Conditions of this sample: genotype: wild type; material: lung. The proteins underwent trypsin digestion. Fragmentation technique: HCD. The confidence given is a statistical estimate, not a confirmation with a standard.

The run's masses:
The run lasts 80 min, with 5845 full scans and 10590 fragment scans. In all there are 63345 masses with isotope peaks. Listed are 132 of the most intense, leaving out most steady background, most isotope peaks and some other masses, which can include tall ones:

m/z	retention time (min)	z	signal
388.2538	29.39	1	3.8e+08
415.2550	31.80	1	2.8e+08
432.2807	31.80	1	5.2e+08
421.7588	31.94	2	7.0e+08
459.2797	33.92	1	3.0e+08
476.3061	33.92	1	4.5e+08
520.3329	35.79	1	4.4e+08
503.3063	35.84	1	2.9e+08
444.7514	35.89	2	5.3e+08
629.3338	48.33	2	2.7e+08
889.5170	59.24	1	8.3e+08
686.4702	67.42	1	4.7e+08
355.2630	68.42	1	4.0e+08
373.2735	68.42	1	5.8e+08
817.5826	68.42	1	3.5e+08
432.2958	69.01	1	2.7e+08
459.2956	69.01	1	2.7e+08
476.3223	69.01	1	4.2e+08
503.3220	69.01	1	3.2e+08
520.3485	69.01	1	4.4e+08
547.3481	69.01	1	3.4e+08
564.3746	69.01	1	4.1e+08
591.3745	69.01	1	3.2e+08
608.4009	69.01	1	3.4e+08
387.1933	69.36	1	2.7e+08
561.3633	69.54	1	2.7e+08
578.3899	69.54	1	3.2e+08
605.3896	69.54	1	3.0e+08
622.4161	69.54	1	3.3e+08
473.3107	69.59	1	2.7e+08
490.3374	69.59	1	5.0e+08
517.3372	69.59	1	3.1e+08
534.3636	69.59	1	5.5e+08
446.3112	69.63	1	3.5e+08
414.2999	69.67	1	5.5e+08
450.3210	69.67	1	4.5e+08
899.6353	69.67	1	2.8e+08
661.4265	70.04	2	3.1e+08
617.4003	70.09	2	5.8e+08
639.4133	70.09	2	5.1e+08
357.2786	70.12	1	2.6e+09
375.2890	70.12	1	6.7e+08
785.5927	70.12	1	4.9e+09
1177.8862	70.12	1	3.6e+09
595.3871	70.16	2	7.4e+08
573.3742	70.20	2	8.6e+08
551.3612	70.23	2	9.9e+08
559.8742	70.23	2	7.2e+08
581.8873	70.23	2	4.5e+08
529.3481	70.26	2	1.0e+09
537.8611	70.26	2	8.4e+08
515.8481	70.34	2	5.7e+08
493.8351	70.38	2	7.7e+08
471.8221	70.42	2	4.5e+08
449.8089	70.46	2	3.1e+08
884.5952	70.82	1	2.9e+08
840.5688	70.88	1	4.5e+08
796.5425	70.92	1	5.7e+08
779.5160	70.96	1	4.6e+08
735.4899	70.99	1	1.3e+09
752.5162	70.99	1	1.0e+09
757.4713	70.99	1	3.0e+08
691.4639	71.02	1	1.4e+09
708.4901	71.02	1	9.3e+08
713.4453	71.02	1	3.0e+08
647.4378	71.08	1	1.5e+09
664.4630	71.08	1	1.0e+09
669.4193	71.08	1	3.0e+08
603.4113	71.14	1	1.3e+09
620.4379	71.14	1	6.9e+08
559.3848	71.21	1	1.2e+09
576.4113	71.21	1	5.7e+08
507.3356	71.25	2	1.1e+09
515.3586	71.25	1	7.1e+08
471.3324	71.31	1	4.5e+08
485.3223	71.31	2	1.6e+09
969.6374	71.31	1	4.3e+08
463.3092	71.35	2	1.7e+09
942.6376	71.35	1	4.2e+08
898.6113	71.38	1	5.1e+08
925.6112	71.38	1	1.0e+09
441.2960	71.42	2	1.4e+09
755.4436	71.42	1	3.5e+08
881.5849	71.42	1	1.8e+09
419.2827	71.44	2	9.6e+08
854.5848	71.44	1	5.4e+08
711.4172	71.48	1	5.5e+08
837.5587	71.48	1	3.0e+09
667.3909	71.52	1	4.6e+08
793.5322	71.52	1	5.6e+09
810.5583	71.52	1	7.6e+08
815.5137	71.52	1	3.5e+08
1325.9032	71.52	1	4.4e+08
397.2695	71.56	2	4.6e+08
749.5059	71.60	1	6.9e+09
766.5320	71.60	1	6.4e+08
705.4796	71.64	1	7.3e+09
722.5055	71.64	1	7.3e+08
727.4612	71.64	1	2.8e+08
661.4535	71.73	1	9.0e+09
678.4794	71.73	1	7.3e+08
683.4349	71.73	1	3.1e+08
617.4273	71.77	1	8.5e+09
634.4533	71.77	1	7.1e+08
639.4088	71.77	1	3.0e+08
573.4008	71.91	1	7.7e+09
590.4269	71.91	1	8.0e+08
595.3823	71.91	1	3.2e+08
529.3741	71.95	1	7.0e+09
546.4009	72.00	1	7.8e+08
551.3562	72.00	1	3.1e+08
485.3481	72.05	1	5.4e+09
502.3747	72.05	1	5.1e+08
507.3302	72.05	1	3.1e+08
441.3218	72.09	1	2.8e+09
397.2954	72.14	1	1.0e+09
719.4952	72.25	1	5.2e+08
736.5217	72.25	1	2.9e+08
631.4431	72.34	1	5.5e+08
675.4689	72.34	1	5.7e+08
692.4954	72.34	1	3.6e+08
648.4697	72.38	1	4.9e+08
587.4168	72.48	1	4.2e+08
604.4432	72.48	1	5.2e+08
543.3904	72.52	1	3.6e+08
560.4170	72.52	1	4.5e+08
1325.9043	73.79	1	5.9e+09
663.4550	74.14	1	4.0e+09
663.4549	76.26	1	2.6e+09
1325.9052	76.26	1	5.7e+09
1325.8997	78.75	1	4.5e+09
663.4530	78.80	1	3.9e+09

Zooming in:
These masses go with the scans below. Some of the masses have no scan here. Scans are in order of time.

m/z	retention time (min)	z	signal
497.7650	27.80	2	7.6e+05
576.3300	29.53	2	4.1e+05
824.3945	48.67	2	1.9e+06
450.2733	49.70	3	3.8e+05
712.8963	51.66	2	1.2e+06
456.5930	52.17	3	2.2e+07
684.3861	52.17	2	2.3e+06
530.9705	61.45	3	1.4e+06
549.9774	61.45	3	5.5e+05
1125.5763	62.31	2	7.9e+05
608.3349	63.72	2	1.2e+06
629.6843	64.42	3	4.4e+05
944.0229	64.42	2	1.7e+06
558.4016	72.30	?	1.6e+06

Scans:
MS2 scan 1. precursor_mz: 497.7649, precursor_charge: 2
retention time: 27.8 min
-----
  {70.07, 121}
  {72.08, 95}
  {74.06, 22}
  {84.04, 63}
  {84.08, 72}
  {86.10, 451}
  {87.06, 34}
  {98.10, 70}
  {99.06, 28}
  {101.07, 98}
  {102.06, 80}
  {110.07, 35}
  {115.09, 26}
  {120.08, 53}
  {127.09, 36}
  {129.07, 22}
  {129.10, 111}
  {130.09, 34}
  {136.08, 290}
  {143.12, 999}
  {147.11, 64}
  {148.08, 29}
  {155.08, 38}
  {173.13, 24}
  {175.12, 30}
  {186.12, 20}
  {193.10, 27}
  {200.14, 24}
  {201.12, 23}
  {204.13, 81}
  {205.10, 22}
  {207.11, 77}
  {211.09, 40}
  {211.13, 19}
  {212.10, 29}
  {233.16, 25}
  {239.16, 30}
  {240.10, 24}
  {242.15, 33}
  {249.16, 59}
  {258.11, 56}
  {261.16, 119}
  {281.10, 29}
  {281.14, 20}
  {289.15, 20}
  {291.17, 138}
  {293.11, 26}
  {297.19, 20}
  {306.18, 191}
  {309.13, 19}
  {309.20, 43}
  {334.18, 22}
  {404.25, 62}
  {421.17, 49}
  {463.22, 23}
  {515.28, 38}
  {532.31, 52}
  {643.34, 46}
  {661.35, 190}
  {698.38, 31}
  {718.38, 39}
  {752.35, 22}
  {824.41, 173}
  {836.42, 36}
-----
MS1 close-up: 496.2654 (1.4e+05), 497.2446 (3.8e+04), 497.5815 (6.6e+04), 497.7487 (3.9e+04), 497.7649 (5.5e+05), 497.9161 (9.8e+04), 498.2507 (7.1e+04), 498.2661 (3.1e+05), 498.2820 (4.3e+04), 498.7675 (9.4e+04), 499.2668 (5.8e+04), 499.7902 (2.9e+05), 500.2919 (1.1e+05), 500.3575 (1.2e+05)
Annotation: 147.11 -> y1, 204.13 -> y2, 291.17 -> y3, 404.25 -> y4, 532.31 -> y5, 661.35 -> y6, 824.41 -> y7, 334.18 -> b2, 463.22 -> b3, 129.10 -> y1-H2O, 130.09 -> y1-NH3, 186.12 -> y2-H2O, 515.28 -> y5-NH3, 643.34 -> y6-H2O, 143.12 -> a1, 306.18 -> a2, 173.13 -> int. LS-CO, 201.12 -> int. LS, 240.10 -> int. EQ-H2O, 242.15 -> int. QL, 258.11 -> int. EQ, 293.11 -> int. YE, 421.17 -> int. YEQ, 84.04 -> Imm-E-H2O, 84.08 -> Imm-K-NH3, 86.10 -> Imm-L/I, 101.07 -> Imm-Q, 102.06 -> Imm-E, 136.08 -> Imm-Y
Candidate: [Carbamidomethyl]-LYEQLSGK [highly likely, 90%]

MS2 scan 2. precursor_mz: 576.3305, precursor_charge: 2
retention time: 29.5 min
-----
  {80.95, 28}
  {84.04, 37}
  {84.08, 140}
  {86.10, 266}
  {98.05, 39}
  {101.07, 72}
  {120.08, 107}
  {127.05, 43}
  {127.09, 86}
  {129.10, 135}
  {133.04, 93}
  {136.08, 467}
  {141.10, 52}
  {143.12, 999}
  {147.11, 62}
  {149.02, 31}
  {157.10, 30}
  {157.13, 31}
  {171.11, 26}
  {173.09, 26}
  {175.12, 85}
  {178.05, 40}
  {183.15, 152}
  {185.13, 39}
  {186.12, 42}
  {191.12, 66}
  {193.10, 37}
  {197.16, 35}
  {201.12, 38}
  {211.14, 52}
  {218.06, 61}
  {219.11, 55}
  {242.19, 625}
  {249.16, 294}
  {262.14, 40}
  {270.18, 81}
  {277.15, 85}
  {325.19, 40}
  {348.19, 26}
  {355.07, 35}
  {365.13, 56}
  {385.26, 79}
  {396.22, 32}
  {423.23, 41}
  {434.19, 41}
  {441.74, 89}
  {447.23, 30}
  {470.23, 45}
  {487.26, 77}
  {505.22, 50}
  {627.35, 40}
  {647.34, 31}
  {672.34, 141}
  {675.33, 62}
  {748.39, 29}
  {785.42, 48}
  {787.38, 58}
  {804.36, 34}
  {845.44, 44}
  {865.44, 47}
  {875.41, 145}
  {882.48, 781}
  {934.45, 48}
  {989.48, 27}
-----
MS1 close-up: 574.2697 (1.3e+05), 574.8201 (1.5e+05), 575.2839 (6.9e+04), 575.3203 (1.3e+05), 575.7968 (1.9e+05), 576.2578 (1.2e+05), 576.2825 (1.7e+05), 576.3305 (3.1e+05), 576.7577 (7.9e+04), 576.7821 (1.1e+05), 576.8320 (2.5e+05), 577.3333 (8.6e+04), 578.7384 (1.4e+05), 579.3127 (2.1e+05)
Annotation: 175.12 -> y1, 487.26 -> y4, 672.34 -> y6, 882.48 -> y8, 441.74 -> y8 2+, 171.11 -> b1, 270.18 -> b2, 470.23 -> y4-NH3, 865.44 -> y8-NH3, 143.12 -> a1, 242.19 -> a2, 183.15 -> int. PI-CO, 211.14 -> int. PI, 396.22 -> int. PIGQ, 84.04 -> Imm-Q-NH3, 86.10 -> Imm-L/I, 101.07 -> Imm-Q
Candidate: [Carbamidomethyl]-IVPIGQPSQR [highly likely, 85%]

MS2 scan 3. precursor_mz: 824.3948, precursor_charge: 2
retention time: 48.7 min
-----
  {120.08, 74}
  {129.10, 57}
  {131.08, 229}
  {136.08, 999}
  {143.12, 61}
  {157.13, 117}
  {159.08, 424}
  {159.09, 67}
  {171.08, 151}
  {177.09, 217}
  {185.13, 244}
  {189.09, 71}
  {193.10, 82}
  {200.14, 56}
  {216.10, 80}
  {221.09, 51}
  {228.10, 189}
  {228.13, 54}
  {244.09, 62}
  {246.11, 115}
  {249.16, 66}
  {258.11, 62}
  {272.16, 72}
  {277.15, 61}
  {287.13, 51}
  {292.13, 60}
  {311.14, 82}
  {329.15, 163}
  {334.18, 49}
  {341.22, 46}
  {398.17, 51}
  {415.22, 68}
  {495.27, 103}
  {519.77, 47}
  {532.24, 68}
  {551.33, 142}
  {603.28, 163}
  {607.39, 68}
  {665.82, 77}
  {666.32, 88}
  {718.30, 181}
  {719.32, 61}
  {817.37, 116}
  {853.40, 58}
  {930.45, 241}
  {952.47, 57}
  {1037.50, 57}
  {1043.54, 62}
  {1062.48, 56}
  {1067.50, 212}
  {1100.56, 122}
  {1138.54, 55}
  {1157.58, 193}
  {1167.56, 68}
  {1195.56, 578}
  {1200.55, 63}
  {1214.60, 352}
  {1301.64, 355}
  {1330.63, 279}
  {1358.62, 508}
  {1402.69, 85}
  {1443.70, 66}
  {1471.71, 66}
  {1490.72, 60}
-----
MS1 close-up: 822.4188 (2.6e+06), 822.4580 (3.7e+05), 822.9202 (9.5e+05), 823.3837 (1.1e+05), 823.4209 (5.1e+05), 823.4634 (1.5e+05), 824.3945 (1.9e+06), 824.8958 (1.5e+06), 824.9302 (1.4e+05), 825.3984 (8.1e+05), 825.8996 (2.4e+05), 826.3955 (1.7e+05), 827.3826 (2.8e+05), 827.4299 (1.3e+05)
Annotation: 177.09 -> y2, 718.30 -> y7, 817.37 -> y8, 930.45 -> y9, 1043.54 -> y10, 1100.56 -> y11, 1157.58 -> y12, 1214.60 -> y13, 1301.64 -> y14, 1402.69 -> y15, 159.08 -> b2, 246.11 -> b3, 1067.50 -> b12, 1138.54 -> b13, 1195.56 -> b14, 1358.62 -> b15, 1471.71 -> b16, 272.16 -> y3-H2O, 228.10 -> b3-H2O, 329.15 -> b4-H2O, 131.08 -> a2, 1167.56 -> a14, 1330.63 -> a15, 157.13 -> int. LA-CO, 171.08 -> int. ST-H2O, 185.13 -> int. LA, 189.09 -> int. ST, 193.10 -> int. GY-CO, 221.09 -> int. GY, 228.13 -> int. GGI, 249.16 -> int. YL-CO, 277.15 -> int. YL, 292.13 -> int. AGY, 334.18 -> int. GYL, 341.22 -> int. GGIL, 136.08 -> Imm-Y
Candidate: SASTSGGGILVDAGYLAS plus a sodium ion in place of a proton (+21.982 Da), site not determined [highly likely, 90%]

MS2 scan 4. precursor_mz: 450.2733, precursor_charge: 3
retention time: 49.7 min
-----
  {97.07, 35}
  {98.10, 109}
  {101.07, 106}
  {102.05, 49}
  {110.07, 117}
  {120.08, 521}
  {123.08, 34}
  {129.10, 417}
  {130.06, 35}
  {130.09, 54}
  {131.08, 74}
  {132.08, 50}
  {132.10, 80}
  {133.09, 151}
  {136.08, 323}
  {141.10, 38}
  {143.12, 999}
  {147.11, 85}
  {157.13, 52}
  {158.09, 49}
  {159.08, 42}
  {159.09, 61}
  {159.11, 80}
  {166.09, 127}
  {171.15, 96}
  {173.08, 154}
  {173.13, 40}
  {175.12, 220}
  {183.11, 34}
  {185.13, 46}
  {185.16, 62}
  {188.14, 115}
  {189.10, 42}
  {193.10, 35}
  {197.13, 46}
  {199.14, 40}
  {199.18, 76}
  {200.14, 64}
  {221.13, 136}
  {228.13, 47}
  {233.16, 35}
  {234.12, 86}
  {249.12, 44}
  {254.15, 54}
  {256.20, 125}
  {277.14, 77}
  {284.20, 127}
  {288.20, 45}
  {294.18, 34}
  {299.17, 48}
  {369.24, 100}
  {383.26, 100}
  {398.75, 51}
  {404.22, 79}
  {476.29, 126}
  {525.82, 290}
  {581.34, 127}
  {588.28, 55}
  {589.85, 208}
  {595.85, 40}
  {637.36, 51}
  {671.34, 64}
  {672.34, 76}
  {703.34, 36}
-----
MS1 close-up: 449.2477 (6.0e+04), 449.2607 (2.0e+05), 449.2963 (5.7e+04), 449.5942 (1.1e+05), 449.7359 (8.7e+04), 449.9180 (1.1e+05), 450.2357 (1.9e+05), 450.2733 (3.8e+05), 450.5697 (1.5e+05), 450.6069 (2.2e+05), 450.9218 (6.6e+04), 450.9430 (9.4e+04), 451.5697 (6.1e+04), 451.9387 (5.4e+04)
Annotation: 175.12 -> y1, 369.24 -> y6 2+, 476.29 -> y8 2+, 525.82 -> y9 2+, 589.85 -> y10 2+, 299.17 -> b2, 158.09 -> y1-NH3, 581.34 -> y10-NH3 2+, 143.12 -> a1, 101.07 -> Imm-Q
Candidate: [Carbamidomethyl]-LQVVDRPLPVR [highly likely, 85%]

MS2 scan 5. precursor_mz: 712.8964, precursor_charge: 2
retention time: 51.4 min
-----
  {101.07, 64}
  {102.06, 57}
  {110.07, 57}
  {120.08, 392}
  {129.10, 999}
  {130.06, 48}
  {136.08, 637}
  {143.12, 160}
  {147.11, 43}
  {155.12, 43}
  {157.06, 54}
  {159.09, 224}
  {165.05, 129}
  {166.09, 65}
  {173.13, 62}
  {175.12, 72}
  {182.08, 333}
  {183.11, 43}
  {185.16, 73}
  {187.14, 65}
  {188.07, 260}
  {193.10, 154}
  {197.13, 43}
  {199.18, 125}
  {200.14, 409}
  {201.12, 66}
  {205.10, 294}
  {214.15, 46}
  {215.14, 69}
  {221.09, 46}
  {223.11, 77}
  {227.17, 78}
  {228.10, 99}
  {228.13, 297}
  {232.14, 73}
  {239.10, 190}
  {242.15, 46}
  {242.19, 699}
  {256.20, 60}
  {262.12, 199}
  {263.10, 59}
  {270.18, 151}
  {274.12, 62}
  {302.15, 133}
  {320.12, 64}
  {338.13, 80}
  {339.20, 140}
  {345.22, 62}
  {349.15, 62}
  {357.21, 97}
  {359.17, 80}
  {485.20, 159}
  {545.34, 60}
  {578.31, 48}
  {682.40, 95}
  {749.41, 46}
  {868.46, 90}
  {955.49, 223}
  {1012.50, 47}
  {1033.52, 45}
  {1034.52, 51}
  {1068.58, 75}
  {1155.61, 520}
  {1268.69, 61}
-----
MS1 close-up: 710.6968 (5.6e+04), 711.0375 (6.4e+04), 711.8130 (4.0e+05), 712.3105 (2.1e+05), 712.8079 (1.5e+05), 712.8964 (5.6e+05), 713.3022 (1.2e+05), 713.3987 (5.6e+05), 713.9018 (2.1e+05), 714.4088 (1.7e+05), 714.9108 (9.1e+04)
Annotation: no ion series assigned
Candidate: none found

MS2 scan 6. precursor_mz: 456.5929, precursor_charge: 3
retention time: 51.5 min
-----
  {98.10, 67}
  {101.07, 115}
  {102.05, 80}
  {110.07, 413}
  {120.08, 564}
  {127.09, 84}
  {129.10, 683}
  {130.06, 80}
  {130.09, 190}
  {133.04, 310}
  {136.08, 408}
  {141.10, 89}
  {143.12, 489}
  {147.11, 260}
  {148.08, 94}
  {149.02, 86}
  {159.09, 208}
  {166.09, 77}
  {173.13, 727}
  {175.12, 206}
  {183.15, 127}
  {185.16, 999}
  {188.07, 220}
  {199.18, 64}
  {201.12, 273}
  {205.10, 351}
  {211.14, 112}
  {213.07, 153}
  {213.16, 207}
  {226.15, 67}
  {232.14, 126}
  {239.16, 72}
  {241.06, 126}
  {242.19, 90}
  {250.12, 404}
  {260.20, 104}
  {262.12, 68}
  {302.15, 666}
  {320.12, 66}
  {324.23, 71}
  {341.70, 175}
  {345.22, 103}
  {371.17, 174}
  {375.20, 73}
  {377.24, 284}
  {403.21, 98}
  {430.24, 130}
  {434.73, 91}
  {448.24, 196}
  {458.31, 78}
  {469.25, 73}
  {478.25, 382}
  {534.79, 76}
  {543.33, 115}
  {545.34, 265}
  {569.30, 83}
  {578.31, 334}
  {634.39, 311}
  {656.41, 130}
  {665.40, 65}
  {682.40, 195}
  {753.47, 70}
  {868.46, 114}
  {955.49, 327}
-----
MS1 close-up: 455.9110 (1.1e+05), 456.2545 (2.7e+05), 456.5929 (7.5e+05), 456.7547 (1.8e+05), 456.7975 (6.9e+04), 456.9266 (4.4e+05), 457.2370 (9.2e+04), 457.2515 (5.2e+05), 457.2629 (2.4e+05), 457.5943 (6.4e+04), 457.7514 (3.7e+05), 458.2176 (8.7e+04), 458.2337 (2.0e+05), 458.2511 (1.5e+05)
Annotation: 175.12 -> y1, 232.14 -> y2, 345.22 -> y3, 458.31 -> y4, 545.34 -> y5, 682.40 -> y6, 341.70 -> y6 2+, 868.46 -> y8, 434.73 -> y8 2+, 955.49 -> y9, 478.25 -> y9 2+, 534.79 -> y10 2+, 578.31 -> y11 2+, 213.16 -> b2, 469.25 -> y9-H2O 2+, 569.30 -> y11-H2O 2+, 403.21 -> b8-H2O 2+, 185.16 -> a2, 102.05 -> Imm-E, 110.07 -> Imm-H
Candidate: VISLSGEHSIIGR [almost certain, 99%]

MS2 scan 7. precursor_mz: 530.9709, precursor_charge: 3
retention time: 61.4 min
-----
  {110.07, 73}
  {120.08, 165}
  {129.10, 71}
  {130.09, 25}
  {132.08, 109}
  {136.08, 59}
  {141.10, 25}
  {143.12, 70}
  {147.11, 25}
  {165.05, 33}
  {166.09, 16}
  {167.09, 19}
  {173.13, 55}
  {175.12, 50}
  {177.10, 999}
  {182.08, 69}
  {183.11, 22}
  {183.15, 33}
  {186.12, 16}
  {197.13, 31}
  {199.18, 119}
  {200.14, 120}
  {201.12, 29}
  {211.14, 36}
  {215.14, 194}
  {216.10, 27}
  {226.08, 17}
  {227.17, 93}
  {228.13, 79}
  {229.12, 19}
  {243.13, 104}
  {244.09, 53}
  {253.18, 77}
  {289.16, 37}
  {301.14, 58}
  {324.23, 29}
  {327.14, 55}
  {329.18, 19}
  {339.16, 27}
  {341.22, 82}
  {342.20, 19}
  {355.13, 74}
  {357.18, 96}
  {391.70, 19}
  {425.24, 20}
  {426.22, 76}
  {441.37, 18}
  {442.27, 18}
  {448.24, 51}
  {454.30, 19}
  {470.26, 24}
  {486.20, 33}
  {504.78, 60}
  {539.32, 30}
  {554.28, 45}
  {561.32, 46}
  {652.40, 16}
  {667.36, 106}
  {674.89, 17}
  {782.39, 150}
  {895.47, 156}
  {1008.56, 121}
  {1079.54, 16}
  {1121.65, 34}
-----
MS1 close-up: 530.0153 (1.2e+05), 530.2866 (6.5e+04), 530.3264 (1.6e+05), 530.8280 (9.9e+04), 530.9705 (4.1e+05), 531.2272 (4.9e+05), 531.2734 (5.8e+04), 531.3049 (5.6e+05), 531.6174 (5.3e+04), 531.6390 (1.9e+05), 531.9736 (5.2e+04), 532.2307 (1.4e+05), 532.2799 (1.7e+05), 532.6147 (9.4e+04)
Annotation: 175.12 -> y1, 289.16 -> y2, 426.22 -> y3, 554.28 -> y4, 667.36 -> y5, 782.39 -> y6, 391.70 -> y6 2+, 895.47 -> y7, 448.24 -> y7 2+, 1008.56 -> y8, 504.78 -> y8 2+, 1121.65 -> y9, 561.32 -> y9 2+, 674.89 -> y11 2+, 243.13 -> b2, 357.18 -> b3, 470.26 -> b4, 339.16 -> b3-H2O, 215.14 -> a2, 329.18 -> a3, 442.27 -> a4, 341.22 -> int. NLL, 454.30 -> int. NLLL, 110.07 -> Imm-H
Candidate: LENLLLLDLQHNR [almost certain, 99%]

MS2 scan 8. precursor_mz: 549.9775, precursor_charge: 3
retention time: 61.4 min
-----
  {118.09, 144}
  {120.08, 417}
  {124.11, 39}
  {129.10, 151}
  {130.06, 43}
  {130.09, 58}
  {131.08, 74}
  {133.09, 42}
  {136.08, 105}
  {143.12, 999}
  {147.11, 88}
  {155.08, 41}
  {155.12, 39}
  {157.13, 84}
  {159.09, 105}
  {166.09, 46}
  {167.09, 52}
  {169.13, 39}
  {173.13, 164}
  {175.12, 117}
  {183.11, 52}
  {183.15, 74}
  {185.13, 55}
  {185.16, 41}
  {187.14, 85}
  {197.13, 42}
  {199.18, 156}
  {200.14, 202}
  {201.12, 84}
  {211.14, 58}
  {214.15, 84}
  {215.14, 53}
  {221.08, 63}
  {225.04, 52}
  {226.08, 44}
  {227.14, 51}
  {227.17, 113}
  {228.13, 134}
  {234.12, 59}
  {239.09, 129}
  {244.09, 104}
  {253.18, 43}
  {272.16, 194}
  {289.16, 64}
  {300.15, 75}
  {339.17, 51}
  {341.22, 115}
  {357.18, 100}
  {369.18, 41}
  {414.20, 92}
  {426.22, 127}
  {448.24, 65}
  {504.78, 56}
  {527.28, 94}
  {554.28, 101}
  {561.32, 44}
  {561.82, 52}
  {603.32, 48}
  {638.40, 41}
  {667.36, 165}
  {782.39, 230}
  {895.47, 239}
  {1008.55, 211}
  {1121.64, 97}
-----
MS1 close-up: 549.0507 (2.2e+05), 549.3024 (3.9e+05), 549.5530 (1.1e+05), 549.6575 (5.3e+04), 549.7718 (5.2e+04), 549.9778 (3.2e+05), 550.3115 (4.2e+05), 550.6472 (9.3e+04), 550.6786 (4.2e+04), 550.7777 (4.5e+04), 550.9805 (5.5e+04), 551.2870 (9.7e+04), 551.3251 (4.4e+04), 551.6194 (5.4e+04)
Compared with scan 7, the neutral mass is about 57.02 Da heavier. The peaks in common include scan 7's y5, y6, y7, y7 2+, y8, y8 2+, y9 and y9 2+. Shifted by that mass: that scan's b2 to 300.15, b3 to 414.20, b4 to 527.28.
Annotation: 175.12 -> y1, 289.16 -> y2, 426.22 -> y3, 554.28 -> y4, 667.36 -> y5, 782.39 -> y6, 895.47 -> y7, 448.24 -> y7 2+, 1008.55 -> y8, 504.78 -> y8 2+, 1121.64 -> y9, 561.32 -> y9 2+, 300.15 -> b2, 414.20 -> b3, 527.28 -> b4, 143.12 -> a1, 272.16 -> a2, 199.18 -> int. LL-CO, 200.14 -> int. NL-CO, 226.08 -> int. EN-H2O, 227.17 -> int. LL, 228.13 -> int. NL, 244.09 -> int. EN, 339.17 -> int. ENL-H2O, 341.22 -> int. NLL, 357.18 -> int. ENL, 561.82 -> y9 2+ iso1
Candidate: [Carbamidomethyl]-LENLLLLDLQHNR [more likely than not, 65%]

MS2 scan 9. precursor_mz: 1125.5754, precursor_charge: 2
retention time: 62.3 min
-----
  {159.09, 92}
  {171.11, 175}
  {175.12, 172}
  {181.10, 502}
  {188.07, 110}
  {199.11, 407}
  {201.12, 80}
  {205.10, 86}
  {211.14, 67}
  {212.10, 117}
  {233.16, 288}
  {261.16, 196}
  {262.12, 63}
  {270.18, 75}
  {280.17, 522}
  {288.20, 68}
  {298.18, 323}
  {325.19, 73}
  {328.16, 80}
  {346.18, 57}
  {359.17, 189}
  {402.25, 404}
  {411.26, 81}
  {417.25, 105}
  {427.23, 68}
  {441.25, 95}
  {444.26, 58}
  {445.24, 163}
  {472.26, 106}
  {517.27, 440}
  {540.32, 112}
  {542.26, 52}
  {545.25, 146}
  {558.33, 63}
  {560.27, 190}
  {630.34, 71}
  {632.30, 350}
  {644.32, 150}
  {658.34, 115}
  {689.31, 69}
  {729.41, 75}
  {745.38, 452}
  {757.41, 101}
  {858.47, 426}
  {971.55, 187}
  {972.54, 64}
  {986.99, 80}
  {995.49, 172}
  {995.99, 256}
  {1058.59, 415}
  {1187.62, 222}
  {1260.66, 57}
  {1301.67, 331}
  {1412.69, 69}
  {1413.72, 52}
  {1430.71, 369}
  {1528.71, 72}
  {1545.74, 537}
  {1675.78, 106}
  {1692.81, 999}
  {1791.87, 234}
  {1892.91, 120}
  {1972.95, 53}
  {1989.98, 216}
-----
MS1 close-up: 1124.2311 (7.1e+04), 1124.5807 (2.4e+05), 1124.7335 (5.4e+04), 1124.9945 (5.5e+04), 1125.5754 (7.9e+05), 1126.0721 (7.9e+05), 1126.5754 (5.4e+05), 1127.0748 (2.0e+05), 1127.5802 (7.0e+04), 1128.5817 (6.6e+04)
Annotation: 175.12 -> y1, 288.20 -> y2, 402.25 -> y3, 517.27 -> y4, 632.30 -> y5, 745.38 -> y6, 858.47 -> y7, 971.55 -> y8, 1058.59 -> y9, 1187.62 -> y10, 1301.67 -> y11, 1430.71 -> y12, 1545.74 -> y13, 1692.81 -> y14, 1791.87 -> y15, 1892.91 -> y16, 1989.98 -> y17, 995.49 -> y17 2+, 261.16 -> b2, 558.33 -> b5, 1412.69 -> y12-H2O, 1528.71 -> y13-NH3, 1675.78 -> y14-NH3, 1972.95 -> y17-NH3, 441.25 -> b4-H2O, 540.32 -> b5-H2O, 233.16 -> a2, 171.11 -> int. PT-CO, 181.10 -> int. PT-H2O, 199.11 -> int. PT, 201.12 -> int. TV, 280.17 -> int. PTV-H2O, 298.18 -> int. PTV, 328.16 -> int. FPT-H2O, 346.18 -> int. FPT, 445.24 -> int. FPTV, 560.27 -> int. PTVFD, 995.99 -> y17 2+ iso1
Candidate: LFPTVFDENESLLLDDNIR [highly likely, 90%]

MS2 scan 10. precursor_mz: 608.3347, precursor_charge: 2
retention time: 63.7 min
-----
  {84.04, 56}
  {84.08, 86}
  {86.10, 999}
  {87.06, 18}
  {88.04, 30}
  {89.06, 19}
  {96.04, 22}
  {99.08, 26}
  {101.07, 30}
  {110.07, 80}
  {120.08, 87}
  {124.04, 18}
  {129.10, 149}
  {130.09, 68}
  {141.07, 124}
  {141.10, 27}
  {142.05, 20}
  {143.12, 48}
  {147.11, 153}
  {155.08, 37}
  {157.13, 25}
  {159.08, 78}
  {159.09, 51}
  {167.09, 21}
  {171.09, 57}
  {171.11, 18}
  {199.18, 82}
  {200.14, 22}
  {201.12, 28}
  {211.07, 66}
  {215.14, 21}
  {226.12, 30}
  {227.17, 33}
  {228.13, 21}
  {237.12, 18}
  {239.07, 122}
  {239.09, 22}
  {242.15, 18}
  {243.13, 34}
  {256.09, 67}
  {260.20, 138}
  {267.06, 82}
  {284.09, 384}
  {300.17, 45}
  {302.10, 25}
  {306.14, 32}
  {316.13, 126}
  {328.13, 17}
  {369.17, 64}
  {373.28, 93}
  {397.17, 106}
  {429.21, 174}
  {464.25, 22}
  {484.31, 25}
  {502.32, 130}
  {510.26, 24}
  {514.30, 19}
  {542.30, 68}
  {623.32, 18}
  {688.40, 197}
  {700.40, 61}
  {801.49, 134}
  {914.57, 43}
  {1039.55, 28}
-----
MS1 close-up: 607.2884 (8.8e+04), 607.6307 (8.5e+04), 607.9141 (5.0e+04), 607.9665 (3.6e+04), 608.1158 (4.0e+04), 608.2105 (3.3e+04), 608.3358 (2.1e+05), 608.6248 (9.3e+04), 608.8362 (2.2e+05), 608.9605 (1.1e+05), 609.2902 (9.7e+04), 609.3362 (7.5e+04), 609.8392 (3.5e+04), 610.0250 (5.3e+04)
Annotation: 147.11 -> y1, 260.20 -> y2, 373.28 -> y3, 502.32 -> y4, 688.40 -> y5, 801.49 -> y6, 914.57 -> y7, 302.10 -> b2, 129.10 -> y1-H2O, 130.09 -> y1-NH3, 484.31 -> y4-H2O, 284.09 -> b2-H2O, 397.17 -> b3-H2O, 510.26 -> b4-H2O, 159.08 -> a1, 199.18 -> int. LI-CO, 215.14 -> int. EI-CO, 227.17 -> int. LI, 243.13 -> int. EI, 300.17 -> int. IW, 316.13 -> int. WE, 429.21 -> int. IWE, 542.30 -> int. LIWE, 84.04 -> Imm-E-H2O, 84.08 -> Imm-K-NH3, 86.10 -> Imm-L/I, 88.04 -> Imm-D, 159.09 -> Imm-W
Candidate: [Carbamidomethyl]-EDLIWEILK [less likely, 35%]; ED[Carbamidomethyl]LIWEILK [less likely, 25%]; E[Carbamidomethyl]DLIWEILK [less likely, 15%]
Positional isomers that this scan does not fully resolve.

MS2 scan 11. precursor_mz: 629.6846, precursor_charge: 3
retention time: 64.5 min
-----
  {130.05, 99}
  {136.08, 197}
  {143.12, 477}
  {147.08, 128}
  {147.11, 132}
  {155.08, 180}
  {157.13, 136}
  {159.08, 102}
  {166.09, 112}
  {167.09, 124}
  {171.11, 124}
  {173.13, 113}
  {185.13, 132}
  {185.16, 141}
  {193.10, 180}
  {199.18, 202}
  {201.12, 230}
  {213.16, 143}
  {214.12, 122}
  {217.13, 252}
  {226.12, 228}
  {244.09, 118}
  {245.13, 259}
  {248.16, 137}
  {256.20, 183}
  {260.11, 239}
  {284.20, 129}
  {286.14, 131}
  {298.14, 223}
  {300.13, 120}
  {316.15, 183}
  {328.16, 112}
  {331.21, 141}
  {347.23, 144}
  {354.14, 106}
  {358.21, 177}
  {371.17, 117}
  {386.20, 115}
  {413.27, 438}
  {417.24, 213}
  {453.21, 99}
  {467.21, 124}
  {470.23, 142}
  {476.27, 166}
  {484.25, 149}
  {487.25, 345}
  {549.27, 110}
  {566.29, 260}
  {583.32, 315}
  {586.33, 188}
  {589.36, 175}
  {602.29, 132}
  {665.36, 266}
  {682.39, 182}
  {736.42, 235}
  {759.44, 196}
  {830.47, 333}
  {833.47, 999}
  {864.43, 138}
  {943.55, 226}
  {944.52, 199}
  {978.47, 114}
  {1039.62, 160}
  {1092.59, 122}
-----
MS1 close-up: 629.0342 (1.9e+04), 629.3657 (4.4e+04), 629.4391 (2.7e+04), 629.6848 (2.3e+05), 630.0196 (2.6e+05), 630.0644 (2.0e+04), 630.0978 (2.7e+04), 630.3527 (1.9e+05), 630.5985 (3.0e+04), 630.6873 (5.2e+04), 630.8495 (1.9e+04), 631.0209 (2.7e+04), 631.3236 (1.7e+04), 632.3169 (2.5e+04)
Annotation: 147.11 -> y1, 248.16 -> y2, 347.23 -> y3, 476.27 -> y4, 589.36 -> y5, 736.42 -> y6, 833.47 -> y7, 417.24 -> y7 2+, 1092.59 -> y9, 214.12 -> b2, 328.16 -> b3, 470.23 -> b5, 583.32 -> b6, 682.39 -> b7, 944.52 -> y8-NH3, 453.21 -> b5-NH3, 566.29 -> b6-NH3, 665.36 -> b7-NH3, 284.20 -> int. ALV, 300.13 -> int. NNA, 358.21 -> int. PFL, 371.17 -> int. NNAA, 487.25 -> int. PFLE, 586.33 -> int. PFLEV
Candidate: VNNAALVIMQPFLEVTK [almost certain, 99%]

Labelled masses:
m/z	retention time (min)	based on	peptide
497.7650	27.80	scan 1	[Carbamidomethyl]-LYEQLSGK
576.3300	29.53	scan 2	[Carbamidomethyl]-IVPIGQPSQR
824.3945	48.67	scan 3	SASTSGGGILVDAGYLAS plus a sodium ion in place of a proton (+21.982 Da), site not determined
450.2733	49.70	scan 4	[Carbamidomethyl]-LQVVDRPLPVR
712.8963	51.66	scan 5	not assigned
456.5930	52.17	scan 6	VISLSGEHSIIGR
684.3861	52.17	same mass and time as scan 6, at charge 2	VISLSGEHSIIGR
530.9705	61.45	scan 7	LENLLLLDLQHNR
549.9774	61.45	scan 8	[Carbamidomethyl]-LENLLLLDLQHNR (uncertain)
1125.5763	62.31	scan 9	LFPTVFDENESLLLDDNIR
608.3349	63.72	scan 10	[Carbamidomethyl]-EDLIWEILK (only a guess)
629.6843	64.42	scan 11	VNNAALVIMQPFLEVTK
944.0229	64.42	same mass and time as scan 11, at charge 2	VNNAALVIMQPFLEVTK
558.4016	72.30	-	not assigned